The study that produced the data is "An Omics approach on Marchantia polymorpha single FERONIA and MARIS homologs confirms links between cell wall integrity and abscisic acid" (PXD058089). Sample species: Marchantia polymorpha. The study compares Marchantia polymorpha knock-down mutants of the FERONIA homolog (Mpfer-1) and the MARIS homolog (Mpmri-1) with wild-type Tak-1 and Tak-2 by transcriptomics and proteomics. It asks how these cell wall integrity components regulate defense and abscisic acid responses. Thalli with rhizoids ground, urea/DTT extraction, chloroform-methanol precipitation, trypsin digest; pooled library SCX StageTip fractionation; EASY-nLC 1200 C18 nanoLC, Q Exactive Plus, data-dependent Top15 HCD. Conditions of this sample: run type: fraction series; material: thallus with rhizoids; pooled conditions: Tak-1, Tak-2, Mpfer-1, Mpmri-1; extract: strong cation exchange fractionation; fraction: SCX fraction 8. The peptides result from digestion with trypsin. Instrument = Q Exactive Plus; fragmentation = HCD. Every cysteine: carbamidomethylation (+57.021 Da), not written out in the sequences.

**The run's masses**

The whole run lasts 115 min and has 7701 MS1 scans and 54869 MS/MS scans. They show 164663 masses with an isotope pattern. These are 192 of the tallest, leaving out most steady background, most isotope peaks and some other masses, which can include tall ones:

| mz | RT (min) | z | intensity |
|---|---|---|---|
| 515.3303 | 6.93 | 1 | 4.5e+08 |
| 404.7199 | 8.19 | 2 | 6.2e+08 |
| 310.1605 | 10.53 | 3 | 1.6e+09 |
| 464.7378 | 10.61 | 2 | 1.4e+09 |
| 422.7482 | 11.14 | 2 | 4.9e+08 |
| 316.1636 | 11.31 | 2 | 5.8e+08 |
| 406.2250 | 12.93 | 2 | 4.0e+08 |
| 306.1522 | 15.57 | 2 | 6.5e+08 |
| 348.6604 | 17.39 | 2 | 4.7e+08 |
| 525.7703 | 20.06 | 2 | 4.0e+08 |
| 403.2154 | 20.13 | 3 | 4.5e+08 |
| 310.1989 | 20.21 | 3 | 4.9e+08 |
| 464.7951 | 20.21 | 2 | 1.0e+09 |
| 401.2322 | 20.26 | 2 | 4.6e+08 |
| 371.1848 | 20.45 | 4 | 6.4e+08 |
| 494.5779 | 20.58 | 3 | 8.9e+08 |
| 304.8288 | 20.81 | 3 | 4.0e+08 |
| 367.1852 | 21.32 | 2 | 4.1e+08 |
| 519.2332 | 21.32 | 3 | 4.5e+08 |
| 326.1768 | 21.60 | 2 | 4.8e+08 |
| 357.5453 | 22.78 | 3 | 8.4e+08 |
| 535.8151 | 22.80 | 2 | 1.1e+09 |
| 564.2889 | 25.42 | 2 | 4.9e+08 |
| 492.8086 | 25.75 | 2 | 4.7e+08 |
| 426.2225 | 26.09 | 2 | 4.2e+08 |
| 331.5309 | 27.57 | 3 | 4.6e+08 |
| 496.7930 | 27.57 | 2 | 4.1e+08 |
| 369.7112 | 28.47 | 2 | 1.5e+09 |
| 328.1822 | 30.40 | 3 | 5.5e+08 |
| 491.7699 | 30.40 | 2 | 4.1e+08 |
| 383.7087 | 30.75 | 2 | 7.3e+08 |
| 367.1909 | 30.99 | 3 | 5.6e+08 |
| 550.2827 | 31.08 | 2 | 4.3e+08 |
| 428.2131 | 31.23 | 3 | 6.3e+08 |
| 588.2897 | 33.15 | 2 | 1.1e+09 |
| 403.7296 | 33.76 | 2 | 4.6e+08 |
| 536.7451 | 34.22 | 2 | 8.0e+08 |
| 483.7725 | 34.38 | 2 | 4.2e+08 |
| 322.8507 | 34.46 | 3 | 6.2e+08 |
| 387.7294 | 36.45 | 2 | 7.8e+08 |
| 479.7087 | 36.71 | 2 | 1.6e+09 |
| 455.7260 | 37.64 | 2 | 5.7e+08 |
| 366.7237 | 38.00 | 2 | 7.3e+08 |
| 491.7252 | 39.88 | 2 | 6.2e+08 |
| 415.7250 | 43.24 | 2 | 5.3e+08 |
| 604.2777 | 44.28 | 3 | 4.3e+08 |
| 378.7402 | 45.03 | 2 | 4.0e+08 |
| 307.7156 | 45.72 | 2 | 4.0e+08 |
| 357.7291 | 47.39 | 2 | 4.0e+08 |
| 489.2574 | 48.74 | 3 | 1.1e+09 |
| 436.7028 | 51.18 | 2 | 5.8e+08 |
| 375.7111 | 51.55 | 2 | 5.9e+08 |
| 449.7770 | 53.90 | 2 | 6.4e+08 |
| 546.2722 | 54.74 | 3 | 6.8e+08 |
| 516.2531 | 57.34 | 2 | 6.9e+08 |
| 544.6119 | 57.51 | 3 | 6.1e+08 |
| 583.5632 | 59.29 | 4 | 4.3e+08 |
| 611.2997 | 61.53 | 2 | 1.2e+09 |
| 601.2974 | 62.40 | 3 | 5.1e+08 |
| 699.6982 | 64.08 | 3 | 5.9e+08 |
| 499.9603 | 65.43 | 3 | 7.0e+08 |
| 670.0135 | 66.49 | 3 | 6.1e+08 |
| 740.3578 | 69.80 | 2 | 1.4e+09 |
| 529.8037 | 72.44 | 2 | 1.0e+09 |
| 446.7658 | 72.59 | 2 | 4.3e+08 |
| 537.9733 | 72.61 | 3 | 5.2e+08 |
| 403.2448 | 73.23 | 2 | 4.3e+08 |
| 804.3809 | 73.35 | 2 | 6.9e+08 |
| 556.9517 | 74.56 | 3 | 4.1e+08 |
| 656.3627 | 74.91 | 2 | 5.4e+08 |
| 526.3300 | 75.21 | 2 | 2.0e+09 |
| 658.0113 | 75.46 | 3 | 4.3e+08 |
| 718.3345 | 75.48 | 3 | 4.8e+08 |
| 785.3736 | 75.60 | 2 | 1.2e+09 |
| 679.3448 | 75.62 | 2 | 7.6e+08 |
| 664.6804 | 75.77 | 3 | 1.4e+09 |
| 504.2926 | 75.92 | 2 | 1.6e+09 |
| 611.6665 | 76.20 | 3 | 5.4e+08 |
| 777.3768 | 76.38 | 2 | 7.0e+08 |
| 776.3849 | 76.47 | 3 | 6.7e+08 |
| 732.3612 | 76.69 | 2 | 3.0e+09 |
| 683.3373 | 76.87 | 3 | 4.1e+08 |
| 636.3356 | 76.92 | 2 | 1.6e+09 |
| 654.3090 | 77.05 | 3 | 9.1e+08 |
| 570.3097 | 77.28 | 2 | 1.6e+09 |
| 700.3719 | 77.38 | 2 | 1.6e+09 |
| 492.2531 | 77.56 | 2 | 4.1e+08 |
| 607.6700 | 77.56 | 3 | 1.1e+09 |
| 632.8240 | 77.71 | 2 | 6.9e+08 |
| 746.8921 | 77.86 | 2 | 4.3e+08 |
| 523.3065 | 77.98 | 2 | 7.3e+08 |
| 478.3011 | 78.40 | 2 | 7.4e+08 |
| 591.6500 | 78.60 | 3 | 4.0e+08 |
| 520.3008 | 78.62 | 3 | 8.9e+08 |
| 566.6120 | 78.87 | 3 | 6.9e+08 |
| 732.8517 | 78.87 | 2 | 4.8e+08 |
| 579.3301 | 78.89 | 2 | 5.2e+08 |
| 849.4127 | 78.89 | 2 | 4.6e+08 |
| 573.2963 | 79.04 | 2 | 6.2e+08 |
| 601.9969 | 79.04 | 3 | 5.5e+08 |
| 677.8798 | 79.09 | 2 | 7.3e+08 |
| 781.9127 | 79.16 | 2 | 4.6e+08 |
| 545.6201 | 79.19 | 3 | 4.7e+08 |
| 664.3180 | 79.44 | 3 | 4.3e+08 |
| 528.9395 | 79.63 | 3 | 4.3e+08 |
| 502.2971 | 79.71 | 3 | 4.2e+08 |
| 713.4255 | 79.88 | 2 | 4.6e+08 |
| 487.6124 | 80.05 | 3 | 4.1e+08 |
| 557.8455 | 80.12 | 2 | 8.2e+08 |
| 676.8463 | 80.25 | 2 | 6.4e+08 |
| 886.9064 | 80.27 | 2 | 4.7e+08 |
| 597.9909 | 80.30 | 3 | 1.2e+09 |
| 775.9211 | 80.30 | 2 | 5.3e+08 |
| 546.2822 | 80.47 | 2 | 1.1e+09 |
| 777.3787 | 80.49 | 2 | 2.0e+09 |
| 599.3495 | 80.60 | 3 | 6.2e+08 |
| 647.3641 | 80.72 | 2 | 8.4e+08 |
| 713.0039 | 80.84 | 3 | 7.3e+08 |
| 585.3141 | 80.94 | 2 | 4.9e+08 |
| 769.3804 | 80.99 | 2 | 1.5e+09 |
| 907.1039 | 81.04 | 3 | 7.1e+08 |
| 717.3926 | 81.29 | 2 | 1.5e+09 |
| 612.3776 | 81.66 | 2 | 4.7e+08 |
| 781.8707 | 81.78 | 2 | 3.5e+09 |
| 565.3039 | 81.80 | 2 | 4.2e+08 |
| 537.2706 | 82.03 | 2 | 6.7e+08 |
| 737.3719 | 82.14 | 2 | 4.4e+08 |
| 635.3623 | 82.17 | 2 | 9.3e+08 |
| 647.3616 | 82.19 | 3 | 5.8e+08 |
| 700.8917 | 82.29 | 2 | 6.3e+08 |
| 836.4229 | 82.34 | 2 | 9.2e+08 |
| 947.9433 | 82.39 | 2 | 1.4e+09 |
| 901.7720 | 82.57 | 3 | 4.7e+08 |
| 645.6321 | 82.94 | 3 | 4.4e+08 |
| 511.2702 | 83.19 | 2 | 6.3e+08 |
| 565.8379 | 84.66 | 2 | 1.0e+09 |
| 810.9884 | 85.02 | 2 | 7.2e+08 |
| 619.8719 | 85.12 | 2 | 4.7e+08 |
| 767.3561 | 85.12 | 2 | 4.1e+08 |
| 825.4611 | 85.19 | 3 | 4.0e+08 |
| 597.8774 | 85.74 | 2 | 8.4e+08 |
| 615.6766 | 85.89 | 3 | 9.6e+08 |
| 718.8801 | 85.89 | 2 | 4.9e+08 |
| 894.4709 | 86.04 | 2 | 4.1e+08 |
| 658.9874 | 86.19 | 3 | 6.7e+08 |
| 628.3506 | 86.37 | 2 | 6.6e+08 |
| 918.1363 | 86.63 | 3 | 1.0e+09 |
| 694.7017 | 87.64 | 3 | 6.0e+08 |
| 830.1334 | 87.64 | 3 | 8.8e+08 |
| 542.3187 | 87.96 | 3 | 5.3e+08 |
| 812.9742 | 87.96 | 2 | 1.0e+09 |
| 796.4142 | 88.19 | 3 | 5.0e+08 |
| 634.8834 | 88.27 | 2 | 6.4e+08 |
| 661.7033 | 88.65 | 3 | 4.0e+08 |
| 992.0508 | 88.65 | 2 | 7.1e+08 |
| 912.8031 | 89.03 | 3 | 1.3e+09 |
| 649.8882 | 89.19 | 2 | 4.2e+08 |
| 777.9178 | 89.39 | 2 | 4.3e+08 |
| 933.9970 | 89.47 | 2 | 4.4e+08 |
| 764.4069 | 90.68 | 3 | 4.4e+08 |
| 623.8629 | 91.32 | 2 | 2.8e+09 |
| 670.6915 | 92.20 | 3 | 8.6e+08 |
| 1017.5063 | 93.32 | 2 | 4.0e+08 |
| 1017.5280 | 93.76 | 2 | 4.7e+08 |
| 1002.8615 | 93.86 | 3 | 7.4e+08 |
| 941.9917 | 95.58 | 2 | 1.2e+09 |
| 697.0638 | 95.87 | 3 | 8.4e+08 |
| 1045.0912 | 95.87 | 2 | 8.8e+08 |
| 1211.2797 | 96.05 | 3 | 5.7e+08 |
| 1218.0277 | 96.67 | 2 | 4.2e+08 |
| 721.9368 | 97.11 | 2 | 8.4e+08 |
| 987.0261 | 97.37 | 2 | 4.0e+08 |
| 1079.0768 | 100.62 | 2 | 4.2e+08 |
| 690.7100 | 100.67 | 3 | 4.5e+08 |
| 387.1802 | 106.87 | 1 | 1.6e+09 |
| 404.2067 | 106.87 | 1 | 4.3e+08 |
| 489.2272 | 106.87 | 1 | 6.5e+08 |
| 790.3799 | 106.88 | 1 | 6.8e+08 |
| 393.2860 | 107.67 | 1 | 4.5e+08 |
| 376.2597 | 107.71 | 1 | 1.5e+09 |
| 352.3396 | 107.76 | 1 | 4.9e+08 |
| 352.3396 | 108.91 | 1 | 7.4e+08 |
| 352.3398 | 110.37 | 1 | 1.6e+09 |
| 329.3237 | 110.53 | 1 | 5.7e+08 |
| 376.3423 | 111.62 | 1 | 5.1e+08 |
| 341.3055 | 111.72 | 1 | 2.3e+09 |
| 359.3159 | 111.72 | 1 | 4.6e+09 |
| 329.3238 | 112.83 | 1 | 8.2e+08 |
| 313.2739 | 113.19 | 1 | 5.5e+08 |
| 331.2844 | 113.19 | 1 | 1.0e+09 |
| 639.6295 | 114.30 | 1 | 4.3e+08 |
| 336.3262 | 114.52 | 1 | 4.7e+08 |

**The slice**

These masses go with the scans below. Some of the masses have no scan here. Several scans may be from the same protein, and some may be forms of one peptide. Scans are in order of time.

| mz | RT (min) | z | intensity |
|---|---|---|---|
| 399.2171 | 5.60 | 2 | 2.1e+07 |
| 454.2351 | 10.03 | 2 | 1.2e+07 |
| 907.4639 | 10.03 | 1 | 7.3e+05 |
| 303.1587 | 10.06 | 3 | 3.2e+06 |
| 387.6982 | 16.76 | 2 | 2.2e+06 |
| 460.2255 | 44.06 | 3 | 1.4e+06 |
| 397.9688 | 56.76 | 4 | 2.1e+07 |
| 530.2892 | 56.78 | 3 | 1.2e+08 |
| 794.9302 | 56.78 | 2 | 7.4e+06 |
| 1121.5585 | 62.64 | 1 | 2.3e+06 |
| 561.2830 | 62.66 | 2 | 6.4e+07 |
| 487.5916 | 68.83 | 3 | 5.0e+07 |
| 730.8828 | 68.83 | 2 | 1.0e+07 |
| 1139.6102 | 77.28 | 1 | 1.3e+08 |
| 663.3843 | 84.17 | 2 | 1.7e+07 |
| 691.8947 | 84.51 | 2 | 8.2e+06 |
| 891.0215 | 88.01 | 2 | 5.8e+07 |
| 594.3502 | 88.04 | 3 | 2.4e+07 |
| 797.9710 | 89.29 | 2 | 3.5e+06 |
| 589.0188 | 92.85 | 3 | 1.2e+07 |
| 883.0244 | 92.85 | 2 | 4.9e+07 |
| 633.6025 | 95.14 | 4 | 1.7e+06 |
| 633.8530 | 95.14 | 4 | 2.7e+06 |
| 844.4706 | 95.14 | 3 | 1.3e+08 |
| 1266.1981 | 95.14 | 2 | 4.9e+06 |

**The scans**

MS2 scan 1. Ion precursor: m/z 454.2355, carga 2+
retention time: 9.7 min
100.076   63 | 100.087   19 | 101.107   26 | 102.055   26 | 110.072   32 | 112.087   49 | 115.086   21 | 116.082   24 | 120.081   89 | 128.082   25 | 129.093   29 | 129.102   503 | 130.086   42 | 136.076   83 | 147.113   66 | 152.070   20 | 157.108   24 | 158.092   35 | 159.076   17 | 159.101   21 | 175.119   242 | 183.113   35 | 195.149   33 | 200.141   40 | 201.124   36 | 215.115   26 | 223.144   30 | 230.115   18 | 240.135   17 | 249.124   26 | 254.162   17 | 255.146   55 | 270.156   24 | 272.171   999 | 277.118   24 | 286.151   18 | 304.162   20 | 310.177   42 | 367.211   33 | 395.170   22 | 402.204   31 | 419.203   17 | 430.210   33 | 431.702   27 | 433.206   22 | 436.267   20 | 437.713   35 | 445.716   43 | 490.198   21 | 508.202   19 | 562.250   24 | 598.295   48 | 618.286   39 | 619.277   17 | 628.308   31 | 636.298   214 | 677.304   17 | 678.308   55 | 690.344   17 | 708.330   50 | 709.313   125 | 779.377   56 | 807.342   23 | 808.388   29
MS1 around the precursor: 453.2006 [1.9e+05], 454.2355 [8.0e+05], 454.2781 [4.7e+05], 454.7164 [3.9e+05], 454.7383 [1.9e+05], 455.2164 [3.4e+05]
Sequence: KAGTYDPR [99%]
From: Malate dehydrogenase (AXG93_4905s1040, A0A176VHL4)
Fragment assignments: 175.12 y1 | 272.17 y2 | 708.33 y6 | 200.14 b2 | 636.30 b6 | 157.11 y1-H2O | 158.09 y1-NH3 | 254.16 y2-H2O | 255.15 y2-NH3 | 183.11 b2-NH3 | 240.14 b3-NH3 | 618.29 b6-H2O | 619.28 b6-NH3 | 101.11 a1 | 159.08 int(GT) | 230.12 int(AGT) | 112.09 Imm-R-NH3 | 136.08 Imm-Y

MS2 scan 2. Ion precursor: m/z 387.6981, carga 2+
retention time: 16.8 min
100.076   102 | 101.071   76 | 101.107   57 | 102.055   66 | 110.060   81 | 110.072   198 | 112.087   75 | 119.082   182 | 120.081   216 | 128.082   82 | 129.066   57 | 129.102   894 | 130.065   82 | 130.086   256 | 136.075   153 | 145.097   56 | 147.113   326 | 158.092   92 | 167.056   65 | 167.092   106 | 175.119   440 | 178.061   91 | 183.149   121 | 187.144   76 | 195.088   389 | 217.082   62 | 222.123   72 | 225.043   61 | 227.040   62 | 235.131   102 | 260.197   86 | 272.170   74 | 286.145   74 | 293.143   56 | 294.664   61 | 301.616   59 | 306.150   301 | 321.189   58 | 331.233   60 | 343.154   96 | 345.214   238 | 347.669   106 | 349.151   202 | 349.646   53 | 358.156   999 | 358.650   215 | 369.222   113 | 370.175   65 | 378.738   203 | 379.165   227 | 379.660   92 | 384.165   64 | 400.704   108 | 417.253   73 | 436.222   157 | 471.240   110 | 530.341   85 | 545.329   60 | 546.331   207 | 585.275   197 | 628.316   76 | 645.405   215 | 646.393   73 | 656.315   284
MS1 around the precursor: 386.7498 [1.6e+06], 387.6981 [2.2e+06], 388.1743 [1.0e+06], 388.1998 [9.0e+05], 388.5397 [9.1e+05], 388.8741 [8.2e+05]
Sequence: none found

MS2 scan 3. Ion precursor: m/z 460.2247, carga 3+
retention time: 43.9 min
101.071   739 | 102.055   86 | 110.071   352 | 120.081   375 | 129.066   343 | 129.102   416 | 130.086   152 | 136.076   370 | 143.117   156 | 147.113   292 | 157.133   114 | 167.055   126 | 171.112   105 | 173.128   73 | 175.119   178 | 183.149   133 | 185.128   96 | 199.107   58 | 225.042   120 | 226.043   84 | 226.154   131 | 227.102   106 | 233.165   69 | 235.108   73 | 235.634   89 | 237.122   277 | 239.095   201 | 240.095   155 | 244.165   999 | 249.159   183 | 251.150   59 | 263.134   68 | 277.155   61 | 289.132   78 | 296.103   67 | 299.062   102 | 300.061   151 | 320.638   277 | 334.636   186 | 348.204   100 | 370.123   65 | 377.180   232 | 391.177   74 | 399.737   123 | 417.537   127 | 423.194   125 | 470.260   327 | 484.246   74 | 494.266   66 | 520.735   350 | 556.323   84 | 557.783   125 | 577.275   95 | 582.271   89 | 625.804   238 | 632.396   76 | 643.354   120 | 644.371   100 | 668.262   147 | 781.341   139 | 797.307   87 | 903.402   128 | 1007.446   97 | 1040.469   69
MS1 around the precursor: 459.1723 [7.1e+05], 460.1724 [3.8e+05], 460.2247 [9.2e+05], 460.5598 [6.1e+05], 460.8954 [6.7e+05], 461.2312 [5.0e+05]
Sequence: GAPLHCCLPEPK [99%]
From: Tyrosinase copper-binding domain-containing protein (AXG93_2615s1220, A0A176WCM7)
Fragment assignments: 147.11 y1 | 244.17 y2 | 470.26 y4 | 235.63 y4^2 | 903.40 y7 | 1040.47 y8 | 520.74 y8^2 | 577.28 y9^2 | 625.80 y10^2 | 417.54 y10^3 | 129.07 b2 | 129.10 y1-H2O | 130.09 y1-NH3 | 226.15 y2-H2O | 101.07 a2 | 348.20 int(PLH) | 668.26 int(PLHCC) | 102.06 Imm-E | 110.07 Imm-H

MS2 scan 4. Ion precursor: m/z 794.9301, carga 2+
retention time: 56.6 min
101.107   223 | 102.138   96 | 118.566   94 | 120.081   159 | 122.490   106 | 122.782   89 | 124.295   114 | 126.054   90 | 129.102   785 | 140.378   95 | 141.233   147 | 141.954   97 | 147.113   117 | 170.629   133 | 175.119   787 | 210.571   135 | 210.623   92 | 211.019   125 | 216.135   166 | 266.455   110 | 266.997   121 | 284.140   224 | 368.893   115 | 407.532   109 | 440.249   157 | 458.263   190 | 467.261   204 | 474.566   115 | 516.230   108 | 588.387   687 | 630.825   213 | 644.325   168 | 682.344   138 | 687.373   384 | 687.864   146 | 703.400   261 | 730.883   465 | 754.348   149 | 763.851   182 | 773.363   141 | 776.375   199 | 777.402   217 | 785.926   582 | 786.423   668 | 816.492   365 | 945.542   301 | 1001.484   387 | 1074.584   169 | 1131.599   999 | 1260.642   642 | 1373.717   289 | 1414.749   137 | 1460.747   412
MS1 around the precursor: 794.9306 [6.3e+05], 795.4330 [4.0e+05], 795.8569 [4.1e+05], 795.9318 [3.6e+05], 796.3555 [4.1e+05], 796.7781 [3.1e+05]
Sequence: KSLEGEELDALTKR [99%]
From: Malate dehydrogenase (AXG93_4905s1040, A0A176VHL4)
Fragment assignments: 175.12 y1 | 588.39 y5 | 703.40 y6 | 816.49 y7 | 945.54 y8 | 1074.58 y9 | 1131.60 y10 | 1260.64 y11 | 630.83 y11^2 | 1373.72 y12 | 687.37 y12^2 | 1460.75 y13 | 730.88 y13^2 | 216.14 b2 | 458.26 b4 | 644.33 b6 | 773.36 b7 | 1001.48 b9 | 1414.75 b13 | 440.25 b4-H2O | 101.11 a1 | 785.93 prec-H2O^2 | 786.42 prec-NH3^2

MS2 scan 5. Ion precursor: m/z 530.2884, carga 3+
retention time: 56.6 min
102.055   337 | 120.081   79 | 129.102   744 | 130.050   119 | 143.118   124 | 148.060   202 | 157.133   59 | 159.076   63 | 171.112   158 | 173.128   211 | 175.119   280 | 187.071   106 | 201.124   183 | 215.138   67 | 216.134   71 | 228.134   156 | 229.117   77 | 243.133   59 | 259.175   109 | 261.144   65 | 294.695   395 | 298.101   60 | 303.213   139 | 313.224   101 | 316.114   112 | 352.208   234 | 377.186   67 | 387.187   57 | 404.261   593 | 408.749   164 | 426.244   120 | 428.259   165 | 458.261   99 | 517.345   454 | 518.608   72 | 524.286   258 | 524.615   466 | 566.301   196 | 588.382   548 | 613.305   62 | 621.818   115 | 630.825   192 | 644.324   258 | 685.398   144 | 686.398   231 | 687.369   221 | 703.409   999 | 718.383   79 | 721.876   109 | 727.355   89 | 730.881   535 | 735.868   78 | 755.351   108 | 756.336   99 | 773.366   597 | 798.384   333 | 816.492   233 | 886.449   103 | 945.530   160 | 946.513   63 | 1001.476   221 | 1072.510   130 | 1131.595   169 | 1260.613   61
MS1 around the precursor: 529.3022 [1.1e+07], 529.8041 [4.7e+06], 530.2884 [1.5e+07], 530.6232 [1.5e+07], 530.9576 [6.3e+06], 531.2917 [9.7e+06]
Same neutral mass as scan 4, at another charge and at about the same time. Recurring here: scan 4's y5, y6, y7, y8, y10, y11^2, y12^2 and y13^2.
Sequence: KSLEGEELDALTKR [99%]
From: Malate dehydrogenase (AXG93_4905s1040, A0A176VHL4)
Fragment assignments: 175.12 y1 | 303.21 y2 | 404.26 y3 | 517.35 y4 | 259.18 y4^2 | 588.38 y5 | 294.70 y5^2 | 703.41 y6 | 352.21 y6^2 | 816.49 y7 | 408.75 y7^2 | 945.53 y8 | 1131.60 y10 | 566.30 y10^2 | 630.83 y11^2 | 687.37 y12^2 | 730.88 y13^2 | 216.13 b2 | 458.26 b4 | 644.32 b6 | 773.37 b7 | 387.19 b7^2 | 886.45 b8 | 1001.48 b9 | 1072.51 b10 | 685.40 y6-H2O | 621.82 y11-H2O^2 | 721.88 y13-H2O^2 | 755.35 b7-H2O | 756.34 b7-NH3 | 524.29 prec-H2O^3 | 524.62 prec-NH3^3 | 159.08 int(EG-CO) | 173.13 int(SL-CO) | 187.07 int(EG) | 201.12 int(SL) | 215.14 int(LT) | 229.12 int(LD) | 243.13 int(LE) | 298.10 int(EGE-H2O) | 316.11 int(EGE) | 102.06 Imm-E

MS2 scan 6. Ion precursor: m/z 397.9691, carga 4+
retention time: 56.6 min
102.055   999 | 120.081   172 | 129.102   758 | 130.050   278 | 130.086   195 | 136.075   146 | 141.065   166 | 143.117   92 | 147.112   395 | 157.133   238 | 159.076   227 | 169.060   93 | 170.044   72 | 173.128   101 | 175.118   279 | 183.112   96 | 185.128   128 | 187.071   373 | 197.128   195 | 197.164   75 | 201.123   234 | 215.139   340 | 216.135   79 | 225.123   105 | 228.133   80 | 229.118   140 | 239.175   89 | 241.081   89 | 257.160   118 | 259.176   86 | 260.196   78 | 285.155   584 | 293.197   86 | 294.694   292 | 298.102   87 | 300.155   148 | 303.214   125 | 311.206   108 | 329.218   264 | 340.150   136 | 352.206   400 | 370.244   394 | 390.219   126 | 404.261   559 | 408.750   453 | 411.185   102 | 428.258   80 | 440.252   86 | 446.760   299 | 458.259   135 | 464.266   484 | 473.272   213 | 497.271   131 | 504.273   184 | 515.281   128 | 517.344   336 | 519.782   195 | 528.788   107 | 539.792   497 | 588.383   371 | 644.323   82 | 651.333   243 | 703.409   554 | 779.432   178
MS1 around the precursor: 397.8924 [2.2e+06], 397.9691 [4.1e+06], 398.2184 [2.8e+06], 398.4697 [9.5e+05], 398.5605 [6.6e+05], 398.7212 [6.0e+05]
Same neutral mass as scan 4, in a different charge state and at about the same time. The peaks in common include that scan's b2, b4, b6, y1, y5 and y6.
Sequence: KSLEGEELDALTKR [99%]
From: Malate dehydrogenase (AXG93_4905s1040, A0A176VHL4)
Fragment assignments: 175.12 y1 | 303.21 y2 | 404.26 y3 | 517.34 y4 | 259.18 y4^2 | 588.38 y5 | 294.69 y5^2 | 703.41 y6 | 352.21 y6^2 | 408.75 y7^2 | 473.27 y8^2 | 216.14 b2 | 329.22 b3 | 458.26 b4 | 515.28 b5 | 644.32 b6 | 464.27 y8-H2O^2 | 528.79 y9-H2O^2 | 311.21 b3-H2O | 440.25 b4-H2O | 497.27 b5-H2O | 300.16 int(LEG) | 102.06 Imm-E

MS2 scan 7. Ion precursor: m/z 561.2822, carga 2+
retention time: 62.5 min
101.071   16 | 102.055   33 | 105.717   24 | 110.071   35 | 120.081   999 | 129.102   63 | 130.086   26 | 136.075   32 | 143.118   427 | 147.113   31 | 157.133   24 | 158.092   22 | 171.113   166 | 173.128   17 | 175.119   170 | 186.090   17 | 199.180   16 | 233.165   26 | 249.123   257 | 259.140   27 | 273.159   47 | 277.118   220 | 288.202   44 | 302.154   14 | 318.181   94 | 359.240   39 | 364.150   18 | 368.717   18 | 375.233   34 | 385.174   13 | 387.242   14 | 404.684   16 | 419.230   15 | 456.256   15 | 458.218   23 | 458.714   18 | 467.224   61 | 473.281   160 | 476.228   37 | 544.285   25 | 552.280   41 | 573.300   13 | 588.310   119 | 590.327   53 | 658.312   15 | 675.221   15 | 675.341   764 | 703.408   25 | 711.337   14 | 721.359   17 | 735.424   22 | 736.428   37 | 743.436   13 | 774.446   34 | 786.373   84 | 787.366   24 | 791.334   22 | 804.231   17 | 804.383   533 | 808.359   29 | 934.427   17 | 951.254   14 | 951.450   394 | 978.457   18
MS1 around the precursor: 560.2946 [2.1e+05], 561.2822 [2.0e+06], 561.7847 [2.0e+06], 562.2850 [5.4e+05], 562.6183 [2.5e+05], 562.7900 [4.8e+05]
Sequence: GLFESDNALR [99%]
From: Plant heme peroxidase family profile domain-containing protein (AXG93_4476s1010, A0A176W3Y4)
Fragment assignments: 175.12 y1 | 288.20 y2 | 359.24 y3 | 473.28 y4 | 588.31 y5 | 675.34 y6 | 804.38 y7 | 951.45 y8 | 476.23 y8^2 | 171.11 b2 | 318.18 b3 | 158.09 y1-NH3 | 456.26 y4-NH3 | 658.31 y6-NH3 | 786.37 y7-H2O | 934.43 y8-NH3 | 467.22 y8-H2O^2 | 143.12 a2 | 552.28 prec-H2O^2 | 249.12 int(FE-CO) | 277.12 int(FE) | 364.15 int(FES) | 102.06 Imm-E | 120.08 Imm-F
Probable second peptide in the scan: QAEHAAAEVALNTLSR/3 at m/z 560.96, with 375.23 y3 | 590.33 y5 | 703.41 y6 | 774.45 y7 | 808.36 b8 | 978.46 b10

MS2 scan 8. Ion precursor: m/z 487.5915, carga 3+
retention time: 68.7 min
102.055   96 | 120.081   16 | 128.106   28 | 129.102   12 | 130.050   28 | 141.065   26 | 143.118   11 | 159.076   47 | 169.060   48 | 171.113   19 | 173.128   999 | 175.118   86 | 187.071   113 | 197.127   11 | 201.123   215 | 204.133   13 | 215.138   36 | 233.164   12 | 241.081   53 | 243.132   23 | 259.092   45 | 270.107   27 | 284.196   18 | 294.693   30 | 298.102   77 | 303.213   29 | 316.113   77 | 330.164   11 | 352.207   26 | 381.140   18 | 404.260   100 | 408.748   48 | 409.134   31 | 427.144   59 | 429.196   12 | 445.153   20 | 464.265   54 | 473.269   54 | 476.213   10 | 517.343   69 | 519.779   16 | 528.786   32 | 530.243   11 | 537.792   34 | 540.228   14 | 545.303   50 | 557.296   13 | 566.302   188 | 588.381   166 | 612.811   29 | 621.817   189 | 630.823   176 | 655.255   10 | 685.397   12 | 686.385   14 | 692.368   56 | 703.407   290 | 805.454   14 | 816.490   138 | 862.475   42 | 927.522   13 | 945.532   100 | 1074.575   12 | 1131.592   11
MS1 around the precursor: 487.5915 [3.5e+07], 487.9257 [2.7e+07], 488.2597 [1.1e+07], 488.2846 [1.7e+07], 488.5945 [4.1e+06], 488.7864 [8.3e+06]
Against scan 5, this peptide measures about 128.09 Da lighter. The peaks in common include scan 5's y6, y6^2, y7, y7^2, y8, y10, y10^2 and y11^2. Shifted by that mass: that scan's b4 to 330.16 (b3 here).
Sequence: SLEGEELDALTKR [99%]
From: Malate dehydrogenase (AXG93_4905s1040, A0A176VHL4)
Fragment assignments: 175.12 y1 | 303.21 y2 | 404.26 y3 | 517.34 y4 | 588.38 y5 | 294.69 y5^2 | 703.41 y6 | 352.21 y6^2 | 816.49 y7 | 408.75 y7^2 | 945.53 y8 | 473.27 y8^2 | 1074.58 y9 | 537.79 y9^2 | 1131.59 y10 | 566.30 y10^2 | 630.82 y11^2 | 201.12 b2 | 330.16 b3 | 685.40 y6-H2O | 686.39 y6-NH3 | 927.52 y8-H2O | 464.27 y8-H2O^2 | 528.79 y9-H2O^2 | 557.30 y10-H2O^2 | 621.82 y11-H2O^2 | 173.13 a2 | 159.08 int(EG-CO) | 169.06 int(EG-H2O) | 187.07 int(EG) | 197.13 int(LT-H2O) | 215.14 int(LT) | 241.08 int(EE-H2O) | 243.13 int(LE) | 259.09 int(EE) | 298.10 int(EGE-H2O) | 316.11 int(EGE) | 429.20 int(LEGE) | 445.15 int(EGEE) | 102.06 Imm-E

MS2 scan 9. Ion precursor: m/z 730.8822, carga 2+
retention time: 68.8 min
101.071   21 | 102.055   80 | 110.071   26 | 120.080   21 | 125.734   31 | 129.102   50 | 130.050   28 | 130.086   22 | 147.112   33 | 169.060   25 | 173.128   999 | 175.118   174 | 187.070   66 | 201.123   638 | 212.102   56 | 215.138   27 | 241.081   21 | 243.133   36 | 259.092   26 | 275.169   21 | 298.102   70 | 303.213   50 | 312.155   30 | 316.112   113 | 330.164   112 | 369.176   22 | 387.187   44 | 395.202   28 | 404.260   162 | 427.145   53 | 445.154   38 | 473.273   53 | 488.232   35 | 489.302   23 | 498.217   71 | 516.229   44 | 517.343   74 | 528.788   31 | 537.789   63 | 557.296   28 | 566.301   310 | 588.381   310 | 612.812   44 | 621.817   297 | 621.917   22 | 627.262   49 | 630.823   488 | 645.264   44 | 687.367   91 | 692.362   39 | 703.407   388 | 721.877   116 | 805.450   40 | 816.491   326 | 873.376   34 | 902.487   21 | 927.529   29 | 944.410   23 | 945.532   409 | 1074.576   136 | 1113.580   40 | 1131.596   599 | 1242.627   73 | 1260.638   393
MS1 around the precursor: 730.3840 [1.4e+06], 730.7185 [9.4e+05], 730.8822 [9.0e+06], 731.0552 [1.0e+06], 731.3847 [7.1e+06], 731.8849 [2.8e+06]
Same neutral mass as scan 8, at another charge and at about the same time. Shared peaks include scan 8's y7, y8, y8^2, y9, y9^2, y10, y10^2 and y11^2.
Sequence: SLEGEELDALTKR [99%]
From: Malate dehydrogenase (AXG93_4905s1040, A0A176VHL4)
Fragment assignments: 175.12 y1 | 303.21 y2 | 404.26 y3 | 517.34 y4 | 588.38 y5 | 703.41 y6 | 816.49 y7 | 945.53 y8 | 473.27 y8^2 | 1074.58 y9 | 537.79 y9^2 | 1131.60 y10 | 566.30 y10^2 | 1260.64 y11 | 630.82 y11^2 | 687.37 y12^2 | 201.12 b2 | 330.16 b3 | 387.19 b4 | 516.23 b5 | 645.26 b6 | 873.38 b8 | 944.41 b9 | 927.53 y8-H2O | 528.79 y9-H2O^2 | 1113.58 y10-H2O | 557.30 y10-H2O^2 | 1242.63 y11-H2O | 621.82 y11-H2O^2 | 312.16 b3-H2O | 369.18 b4-H2O | 498.22 b5-H2O | 627.26 b6-H2O | 173.13 a2 | 488.23 a5 | 721.88 prec-H2O^2 | 169.06 int(EG-H2O) | 187.07 int(EG) | 215.14 int(LT) | 241.08 int(EE-H2O) | 243.13 int(LE) | 259.09 int(EE) | 298.10 int(EGE-H2O) | 316.11 int(EGE) | 445.15 int(EGEE) | 102.06 Imm-E

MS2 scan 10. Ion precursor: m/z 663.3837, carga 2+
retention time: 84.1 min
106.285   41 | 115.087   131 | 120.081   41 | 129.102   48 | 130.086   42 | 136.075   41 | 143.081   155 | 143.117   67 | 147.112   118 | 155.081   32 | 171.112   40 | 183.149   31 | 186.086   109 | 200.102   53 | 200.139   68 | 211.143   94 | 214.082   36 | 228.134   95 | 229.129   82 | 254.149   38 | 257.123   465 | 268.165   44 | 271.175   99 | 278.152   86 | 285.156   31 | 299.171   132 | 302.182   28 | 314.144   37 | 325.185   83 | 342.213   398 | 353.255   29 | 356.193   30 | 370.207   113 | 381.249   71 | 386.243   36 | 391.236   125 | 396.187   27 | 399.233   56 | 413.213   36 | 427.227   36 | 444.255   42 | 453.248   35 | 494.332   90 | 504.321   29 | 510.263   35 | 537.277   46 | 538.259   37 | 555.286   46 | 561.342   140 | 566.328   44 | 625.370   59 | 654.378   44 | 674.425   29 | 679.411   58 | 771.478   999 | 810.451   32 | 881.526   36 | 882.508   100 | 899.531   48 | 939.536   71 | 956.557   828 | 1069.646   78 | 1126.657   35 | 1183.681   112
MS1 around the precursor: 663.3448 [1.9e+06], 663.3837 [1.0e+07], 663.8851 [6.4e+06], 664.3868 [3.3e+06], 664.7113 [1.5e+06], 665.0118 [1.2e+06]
Sequence: AAGGIGQPLGLLMK [99%]
From: Malate dehydrogenase (AXG93_4905s1040, A0A176VHL4)
Fragment assignments: 147.11 y1 | 278.15 y2 | 391.24 y3 | 504.32 y4 | 561.34 y5 | 674.43 y6 | 771.48 y7 | 386.24 y7^2 | 899.53 y8 | 956.56 y9 | 1069.65 y10 | 1126.66 y11 | 1183.68 y12 | 143.08 b2 | 200.10 b3 | 257.12 b4 | 370.21 b5 | 427.23 b6 | 555.29 b7 | 129.10 y1-H2O | 130.09 y1-NH3 | 882.51 y8-NH3 | 939.54 y9-NH3 | 537.28 b7-H2O | 538.26 b7-NH3 | 115.09 a2 | 229.13 a4 | 342.21 a5 | 399.23 a6 | 654.38 prec-H2O^2 | 143.12 int(GI-CO) | 171.11 int(GI) | 183.15 int(PL-CO) | 186.09 int(GQ) | 211.14 int(PL) | 228.13 int(GGI) | 268.17 int(PLG) | 285.16 int(GGIG) | 299.17 int(IGQ) | 356.19 int(GIGQ) | 381.25 int(PLGL) | 494.33 int(PLGLL) | 625.37 int(PLGLLM)

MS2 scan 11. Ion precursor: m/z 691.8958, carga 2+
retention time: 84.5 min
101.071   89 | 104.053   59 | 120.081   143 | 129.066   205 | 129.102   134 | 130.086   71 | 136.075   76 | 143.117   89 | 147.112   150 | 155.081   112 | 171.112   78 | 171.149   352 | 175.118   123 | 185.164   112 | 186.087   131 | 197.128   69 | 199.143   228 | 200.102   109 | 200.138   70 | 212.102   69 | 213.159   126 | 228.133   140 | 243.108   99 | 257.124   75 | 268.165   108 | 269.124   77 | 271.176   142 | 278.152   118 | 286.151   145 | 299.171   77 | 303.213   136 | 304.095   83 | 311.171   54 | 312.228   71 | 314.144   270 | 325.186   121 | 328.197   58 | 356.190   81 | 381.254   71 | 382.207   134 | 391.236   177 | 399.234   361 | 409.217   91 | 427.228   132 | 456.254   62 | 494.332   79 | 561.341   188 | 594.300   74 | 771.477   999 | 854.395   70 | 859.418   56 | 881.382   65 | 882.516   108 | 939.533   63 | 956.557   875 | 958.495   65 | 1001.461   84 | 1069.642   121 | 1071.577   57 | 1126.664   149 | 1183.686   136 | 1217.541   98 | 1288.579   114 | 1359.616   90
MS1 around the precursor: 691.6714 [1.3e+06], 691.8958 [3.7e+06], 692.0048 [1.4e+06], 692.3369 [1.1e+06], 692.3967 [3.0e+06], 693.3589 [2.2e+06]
Compared with scan 10, the neutral mass is about 57.02 Da heavier. Shared peaks include scan 10's y2, y3, y5, y7, y9, y10, y11 and y12. Moved by the same mass: that scan's b2 to 200.10 (b3 here), b3 to 257.12 (b4 here), b4 to 314.14 (b5 here), b5 to 427.23 (b6 here).
Sequence: GAAGGIGQPLGLLMK [99%]
From: Malate dehydrogenase (AXG93_4905s1040, A0A176VHL4)
Fragment assignments: 147.11 y1 | 278.15 y2 | 391.24 y3 | 561.34 y5 | 771.48 y7 | 956.56 y9 | 1069.64 y10 | 1126.66 y11 | 1183.69 y12 | 129.07 b2 | 200.10 b3 | 257.12 b4 | 314.14 b5 | 427.23 b6 | 129.10 y1-H2O | 130.09 y1-NH3 | 882.52 y8-NH3 | 939.53 y9-NH3 | 409.22 b6-H2O | 594.30 b8-H2O | 101.07 a2 | 286.15 a5 | 399.23 a6 | 143.12 int(GI-CO) | 171.11 int(GI) | 186.09 int(GQ) | 228.13 int(GGI) | 268.17 int(PLG) | 299.17 int(IGQ) | 356.19 int(GIGQ) | 494.33 int(PLGLL) | 104.05 Imm-M

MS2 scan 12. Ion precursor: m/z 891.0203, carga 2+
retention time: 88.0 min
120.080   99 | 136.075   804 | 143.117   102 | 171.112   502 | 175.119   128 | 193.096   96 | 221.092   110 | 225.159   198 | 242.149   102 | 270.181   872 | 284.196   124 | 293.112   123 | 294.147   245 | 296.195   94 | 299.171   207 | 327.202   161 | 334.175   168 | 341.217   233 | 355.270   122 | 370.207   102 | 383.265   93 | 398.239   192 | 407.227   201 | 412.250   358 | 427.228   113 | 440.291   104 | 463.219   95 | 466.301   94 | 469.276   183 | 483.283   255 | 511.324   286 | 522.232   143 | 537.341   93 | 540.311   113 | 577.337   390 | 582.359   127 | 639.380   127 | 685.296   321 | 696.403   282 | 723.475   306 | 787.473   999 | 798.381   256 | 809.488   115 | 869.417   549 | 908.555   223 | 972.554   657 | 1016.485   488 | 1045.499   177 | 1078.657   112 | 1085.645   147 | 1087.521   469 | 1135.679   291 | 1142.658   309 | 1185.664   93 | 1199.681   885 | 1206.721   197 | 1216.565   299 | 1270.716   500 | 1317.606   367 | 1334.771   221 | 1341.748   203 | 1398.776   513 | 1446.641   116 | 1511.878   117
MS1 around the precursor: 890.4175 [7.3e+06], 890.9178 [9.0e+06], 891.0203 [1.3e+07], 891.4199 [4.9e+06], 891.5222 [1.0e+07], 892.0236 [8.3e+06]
Sequence: VAVLGAAGGIGQPLGLLM(+15.99)K [99%]
From: Malate dehydrogenase (AXG93_4905s1040, A0A176VHL4)
Fragment assignments: 294.15 y2 | 577.34 y5 | 787.47 y7 | 972.55 y9 | 1085.65 y10 | 1142.66 y11 | 1199.68 y12 | 1270.72 y13 | 1341.75 y14 | 1398.78 y15 | 171.11 b2 | 270.18 b3 | 383.27 b4 | 511.32 b6 | 582.36 b7 | 639.38 b8 | 696.40 b9 | 809.49 b10 | 723.48 y7-CH4SO | 908.56 y9-CH4SO | 1078.66 y11-CH4SO | 1135.68 y12-CH4SO | 1206.72 y13-CH4SO | 1334.77 y15-CH4SO | 143.12 a2 | 355.27 a4 | 242.15 int(LGA) | 284.20 int(AVL) | 299.17 int(IGQ) | 341.22 int(AVLG)
Probable second peptide in the scan: LGYETEAFAIYDTMR/2 at m/z 890.42, with 175.12 y1 | 334.18 b3 | 463.22 b4 | 522.23 y4 | 685.30 y5 | 798.38 y6 | 869.42 y7 | 1016.49 y8 | 1087.52 y9 | 1216.57 y10 | 1317.61 y11

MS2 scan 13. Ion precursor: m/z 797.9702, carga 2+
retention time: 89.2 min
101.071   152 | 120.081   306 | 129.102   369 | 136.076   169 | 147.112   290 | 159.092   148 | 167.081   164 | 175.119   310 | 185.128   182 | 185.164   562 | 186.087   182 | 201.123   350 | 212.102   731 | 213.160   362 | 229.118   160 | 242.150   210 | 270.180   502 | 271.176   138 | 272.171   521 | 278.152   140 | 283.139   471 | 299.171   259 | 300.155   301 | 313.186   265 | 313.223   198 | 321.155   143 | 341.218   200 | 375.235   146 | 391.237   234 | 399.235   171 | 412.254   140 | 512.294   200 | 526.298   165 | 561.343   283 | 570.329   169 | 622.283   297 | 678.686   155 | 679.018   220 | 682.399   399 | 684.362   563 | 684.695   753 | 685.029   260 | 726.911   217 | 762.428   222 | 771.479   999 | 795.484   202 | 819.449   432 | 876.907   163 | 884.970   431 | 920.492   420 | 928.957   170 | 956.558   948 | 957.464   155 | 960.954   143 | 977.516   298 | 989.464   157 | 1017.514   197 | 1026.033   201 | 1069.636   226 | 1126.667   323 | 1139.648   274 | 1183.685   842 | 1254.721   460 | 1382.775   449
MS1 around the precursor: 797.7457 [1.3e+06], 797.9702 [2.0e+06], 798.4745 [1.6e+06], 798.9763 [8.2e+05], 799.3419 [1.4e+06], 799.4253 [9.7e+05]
Compared with scan 11, this peptide measures about 212.15 Da heavier. Recurring here: that scan's y2, y3, y5, y7, y9, y10, y11 and y12. Shifted by that mass: scan 11's b2 to 341.22 (b4 here), b3 to 412.25 (b5 here), b5 to 526.30 (b7 here).
Sequence: VLGAAGGIGQPLGLLMK [99%]
From: Malate dehydrogenase (AXG93_4905s1040, A0A176VHL4)
Fragment assignments: 147.11 y1 | 278.15 y2 | 391.24 y3 | 561.34 y5 | 771.48 y7 | 956.56 y9 | 1069.64 y10 | 1126.67 y11 | 1183.69 y12 | 1254.72 y13 | 1382.78 y15 | 213.16 b2 | 270.18 b3 | 341.22 b4 | 412.25 b5 | 526.30 b7 | 129.10 y1-H2O | 185.16 a2 | 313.22 a4 | 186.09 int(AGG) | 242.15 int(LGA) | 283.14 int(GQP) | 299.17 int(IGQ) | 313.19 int(LGAA) | 101.07 Imm-Q

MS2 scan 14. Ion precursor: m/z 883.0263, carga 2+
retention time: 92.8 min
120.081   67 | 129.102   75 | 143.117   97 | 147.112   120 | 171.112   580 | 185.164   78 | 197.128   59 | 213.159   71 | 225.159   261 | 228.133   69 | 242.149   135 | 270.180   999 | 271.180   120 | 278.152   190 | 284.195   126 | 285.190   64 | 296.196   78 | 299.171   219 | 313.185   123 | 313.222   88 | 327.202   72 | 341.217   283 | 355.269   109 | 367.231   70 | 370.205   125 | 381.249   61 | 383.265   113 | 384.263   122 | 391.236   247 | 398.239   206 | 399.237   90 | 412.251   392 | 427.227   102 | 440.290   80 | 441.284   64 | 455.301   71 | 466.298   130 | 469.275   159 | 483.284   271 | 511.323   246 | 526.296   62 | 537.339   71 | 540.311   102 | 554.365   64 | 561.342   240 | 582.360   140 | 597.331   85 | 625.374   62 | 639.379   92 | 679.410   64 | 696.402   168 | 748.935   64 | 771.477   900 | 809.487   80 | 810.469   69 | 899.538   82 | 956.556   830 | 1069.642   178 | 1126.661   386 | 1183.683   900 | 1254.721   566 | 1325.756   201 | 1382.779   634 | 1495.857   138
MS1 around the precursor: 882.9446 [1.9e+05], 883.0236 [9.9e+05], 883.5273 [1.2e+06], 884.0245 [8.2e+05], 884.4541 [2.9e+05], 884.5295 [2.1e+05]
Compared with scan 12, the neutral mass is about 15.99 Da lighter. Recurring here: that scan's b2, b3, b4, b6, b7, b8, b9 and b10. Moved by the same mass: scan 12's y2 to 278.15, y5 to 561.34, y7 to 771.48, y9 to 956.56, y10 to 1069.64.
Sequence: VAVLGAAGGIGQPLGLLMK [99%]
From: Malate dehydrogenase (AXG93_4905s1040, A0A176VHL4)
Fragment assignments: 147.11 y1 | 278.15 y2 | 391.24 y3 | 561.34 y5 | 771.48 y7 | 899.54 y8 | 956.56 y9 | 1069.64 y10 | 1126.66 y11 | 1183.68 y12 | 1254.72 y13 | 1325.76 y14 | 1382.78 y15 | 1495.86 y16 | 171.11 b2 | 270.18 b3 | 383.27 b4 | 440.29 b5 | 511.32 b6 | 582.36 b7 | 639.38 b8 | 696.40 b9 | 809.49 b10 | 129.10 y1-H2O | 143.12 a2 | 355.27 a4 | 554.37 a7 | 185.16 int(VL-CO) | 213.16 int(VL) | 228.13 int(GGI) | 242.15 int(LGA) | 284.20 int(AVL) | 299.17 int(IGQ) | 313.19 int(LGAA) | 341.22 int(AVLG) | 381.25 int(PLGL) | 625.37 int(PLGLLM)

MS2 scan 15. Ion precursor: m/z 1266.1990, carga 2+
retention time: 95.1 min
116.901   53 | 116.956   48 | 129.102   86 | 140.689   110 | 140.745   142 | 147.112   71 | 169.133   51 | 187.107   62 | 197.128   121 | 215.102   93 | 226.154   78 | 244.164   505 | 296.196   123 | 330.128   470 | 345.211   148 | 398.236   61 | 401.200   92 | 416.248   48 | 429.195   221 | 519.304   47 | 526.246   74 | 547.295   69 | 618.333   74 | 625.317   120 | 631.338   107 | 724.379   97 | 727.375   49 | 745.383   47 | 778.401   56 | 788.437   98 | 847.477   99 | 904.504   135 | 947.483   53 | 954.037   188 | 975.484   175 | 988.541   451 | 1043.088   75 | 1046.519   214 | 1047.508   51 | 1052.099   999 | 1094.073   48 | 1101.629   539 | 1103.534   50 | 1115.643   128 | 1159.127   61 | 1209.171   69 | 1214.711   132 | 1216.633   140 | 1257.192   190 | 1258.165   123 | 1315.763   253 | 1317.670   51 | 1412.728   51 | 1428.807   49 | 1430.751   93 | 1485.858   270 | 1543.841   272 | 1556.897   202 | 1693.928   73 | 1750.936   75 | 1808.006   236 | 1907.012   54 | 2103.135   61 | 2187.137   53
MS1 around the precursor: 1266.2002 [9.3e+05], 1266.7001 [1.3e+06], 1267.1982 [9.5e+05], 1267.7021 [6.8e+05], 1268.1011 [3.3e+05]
Sequence: DVDVPVVGGHAGITILPLFSQATPK [99%]
From: Malate dehydrogenase (AXG93_4905s1040, A0A176VHL4)
Fragment assignments: 147.11 y1 | 244.16 y2 | 345.21 y3 | 416.25 y4 | 631.34 y6 | 778.40 y7 | 988.54 y9 | 1101.63 y10 | 1214.71 y11 | 1315.76 y12 | 1485.86 y14 | 1556.90 y15 | 847.48 y16^2 | 1808.01 y18 | 904.50 y18^2 | 954.04 y19^2 | 1052.10 y21^2 | 215.10 b2 | 330.13 b3 | 429.20 b4 | 526.25 b5 | 625.32 b6 | 724.38 b7 | 975.48 b10 | 1046.52 b11 | 1103.53 b12 | 1216.63 b13 | 1317.67 b14 | 1430.75 b15 | 1543.84 b16 | 129.10 y1-H2O | 226.15 y2-H2O | 398.24 y4-H2O | 1043.09 y21-H2O^2 | 1412.73 b15-H2O | 187.11 a2 | 401.20 a4 | 947.48 a10 | 1257.19 prec-H2O^2 | 169.13 int(VP-CO) | 197.13 int(VP) | 296.20 int(VPV) | 547.30 int(PVVGGH)

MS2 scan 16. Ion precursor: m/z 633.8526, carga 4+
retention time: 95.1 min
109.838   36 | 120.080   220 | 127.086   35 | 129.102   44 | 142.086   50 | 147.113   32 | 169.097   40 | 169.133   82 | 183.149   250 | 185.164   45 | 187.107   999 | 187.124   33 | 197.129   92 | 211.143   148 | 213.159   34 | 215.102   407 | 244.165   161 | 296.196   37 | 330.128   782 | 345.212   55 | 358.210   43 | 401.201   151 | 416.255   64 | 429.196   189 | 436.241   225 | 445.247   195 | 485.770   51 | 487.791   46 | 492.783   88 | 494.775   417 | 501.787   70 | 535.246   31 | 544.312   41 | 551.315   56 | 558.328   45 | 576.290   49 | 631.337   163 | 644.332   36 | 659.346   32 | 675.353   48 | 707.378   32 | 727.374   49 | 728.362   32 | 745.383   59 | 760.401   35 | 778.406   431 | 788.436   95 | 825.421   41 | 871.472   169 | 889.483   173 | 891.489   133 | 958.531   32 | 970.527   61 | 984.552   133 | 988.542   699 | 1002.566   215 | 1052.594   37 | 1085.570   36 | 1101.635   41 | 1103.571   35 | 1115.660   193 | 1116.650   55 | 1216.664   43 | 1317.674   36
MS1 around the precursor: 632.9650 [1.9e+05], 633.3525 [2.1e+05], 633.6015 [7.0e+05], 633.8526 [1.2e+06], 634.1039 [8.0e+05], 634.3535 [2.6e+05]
Sequence: DVDVPVVGGHAGITILPLFSQATPK at M+1 [99%]
From: Malate dehydrogenase (AXG93_4905s1040, A0A176VHL4)
Fragment assignments: 147.11 y1 | 244.17 y2 | 345.21 y3 | 544.31 y5 | 631.34 y6 | 778.41 y7 | 891.49 y8 | 988.54 y9 | 494.78 y9^2 | 1101.64 y10 | 551.32 y10^2 | 215.10 b2 | 330.13 b3 | 429.20 b4 | 1317.67 b14 | 659.35 b14^2 | 129.10 y1-H2O | 760.40 y7-H2O | 970.53 y9-H2O | 485.77 y9-H2O^2 | 1085.57 b22-NH3^2 | 187.11 a2 | 401.20 a4 | 169.13 int(VP-CO) | 183.15 int(LP-CO) | 197.13 int(VP) | 211.14 int(LP) | 296.20 int(VPV) | 358.21 int(PLF) | 120.08 Imm-F

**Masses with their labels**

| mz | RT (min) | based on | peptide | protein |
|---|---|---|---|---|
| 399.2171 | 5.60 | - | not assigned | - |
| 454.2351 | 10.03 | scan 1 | KAGTYDPR | Malate dehydrogenase (A0A176VHL4) |
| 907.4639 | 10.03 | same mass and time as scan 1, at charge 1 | KAGTYDPR | Malate dehydrogenase (A0A176VHL4) |
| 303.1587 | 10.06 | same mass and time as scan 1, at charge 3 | KAGTYDPR | Malate dehydrogenase (A0A176VHL4) |
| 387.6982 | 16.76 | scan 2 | not assigned | - |
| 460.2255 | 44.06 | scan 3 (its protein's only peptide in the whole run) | GAPLHCCLPEPK | Tyrosinase copper-binding domain-containing protein (A0A176WCM7) (rests on one peptide) |
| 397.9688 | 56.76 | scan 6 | KSLEGEELDALTKR | Malate dehydrogenase (A0A176VHL4) |
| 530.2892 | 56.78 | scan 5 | KSLEGEELDALTKR | Malate dehydrogenase (A0A176VHL4) |
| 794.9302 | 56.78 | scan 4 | KSLEGEELDALTKR | Malate dehydrogenase (A0A176VHL4) |
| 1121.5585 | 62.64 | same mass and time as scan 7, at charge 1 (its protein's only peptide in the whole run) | GLFESDNALR | Plant heme peroxidase family profile domain-containing protein (A0A176W3Y4) (rests on one peptide) |
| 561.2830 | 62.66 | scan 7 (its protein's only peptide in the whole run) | GLFESDNALR | Plant heme peroxidase family profile domain-containing protein (A0A176W3Y4) (rests on one peptide) |
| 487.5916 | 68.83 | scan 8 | SLEGEELDALTKR | Malate dehydrogenase (A0A176VHL4) |
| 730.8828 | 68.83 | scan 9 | SLEGEELDALTKR | Malate dehydrogenase (A0A176VHL4) |
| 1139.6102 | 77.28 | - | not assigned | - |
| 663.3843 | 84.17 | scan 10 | AAGGIGQPLGLLMK | Malate dehydrogenase (A0A176VHL4) |
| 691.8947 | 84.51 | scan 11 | GAAGGIGQPLGLLMK | Malate dehydrogenase (A0A176VHL4) |
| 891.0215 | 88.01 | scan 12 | VAVLGAAGGIGQPLGLLM(+15.99)K | Malate dehydrogenase (A0A176VHL4) |
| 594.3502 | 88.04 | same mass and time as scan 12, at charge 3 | VAVLGAAGGIGQPLGLLM(+15.99)K | Malate dehydrogenase (A0A176VHL4) |
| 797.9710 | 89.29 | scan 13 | VLGAAGGIGQPLGLLMK | Malate dehydrogenase (A0A176VHL4) |
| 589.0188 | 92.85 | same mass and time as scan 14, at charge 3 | VAVLGAAGGIGQPLGLLMK | Malate dehydrogenase (A0A176VHL4) |
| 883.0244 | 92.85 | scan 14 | VAVLGAAGGIGQPLGLLMK | Malate dehydrogenase (A0A176VHL4) |
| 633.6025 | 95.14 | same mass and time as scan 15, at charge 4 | DVDVPVVGGHAGITILPLFSQATPK | Malate dehydrogenase (A0A176VHL4) |
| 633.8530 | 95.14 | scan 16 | DVDVPVVGGHAGITILPLFSQATPK at M+1 | Malate dehydrogenase (A0A176VHL4) |
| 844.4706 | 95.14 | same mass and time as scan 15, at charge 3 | DVDVPVVGGHAGITILPLFSQATPK | Malate dehydrogenase (A0A176VHL4) |
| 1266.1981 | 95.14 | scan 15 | DVDVPVVGGHAGITILPLFSQATPK | Malate dehydrogenase (A0A176VHL4) |

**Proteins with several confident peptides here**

- Scans 1, 4, 5, 6, 8, 9, 10, 11, 12, 13, 14, 15 and 16: 8 peptides of Malate dehydrogenase (AXG93_4905s1040, A0A176VHL4). These scans cover residues 37-55, 167-174 and 201-239 of its 348 residues.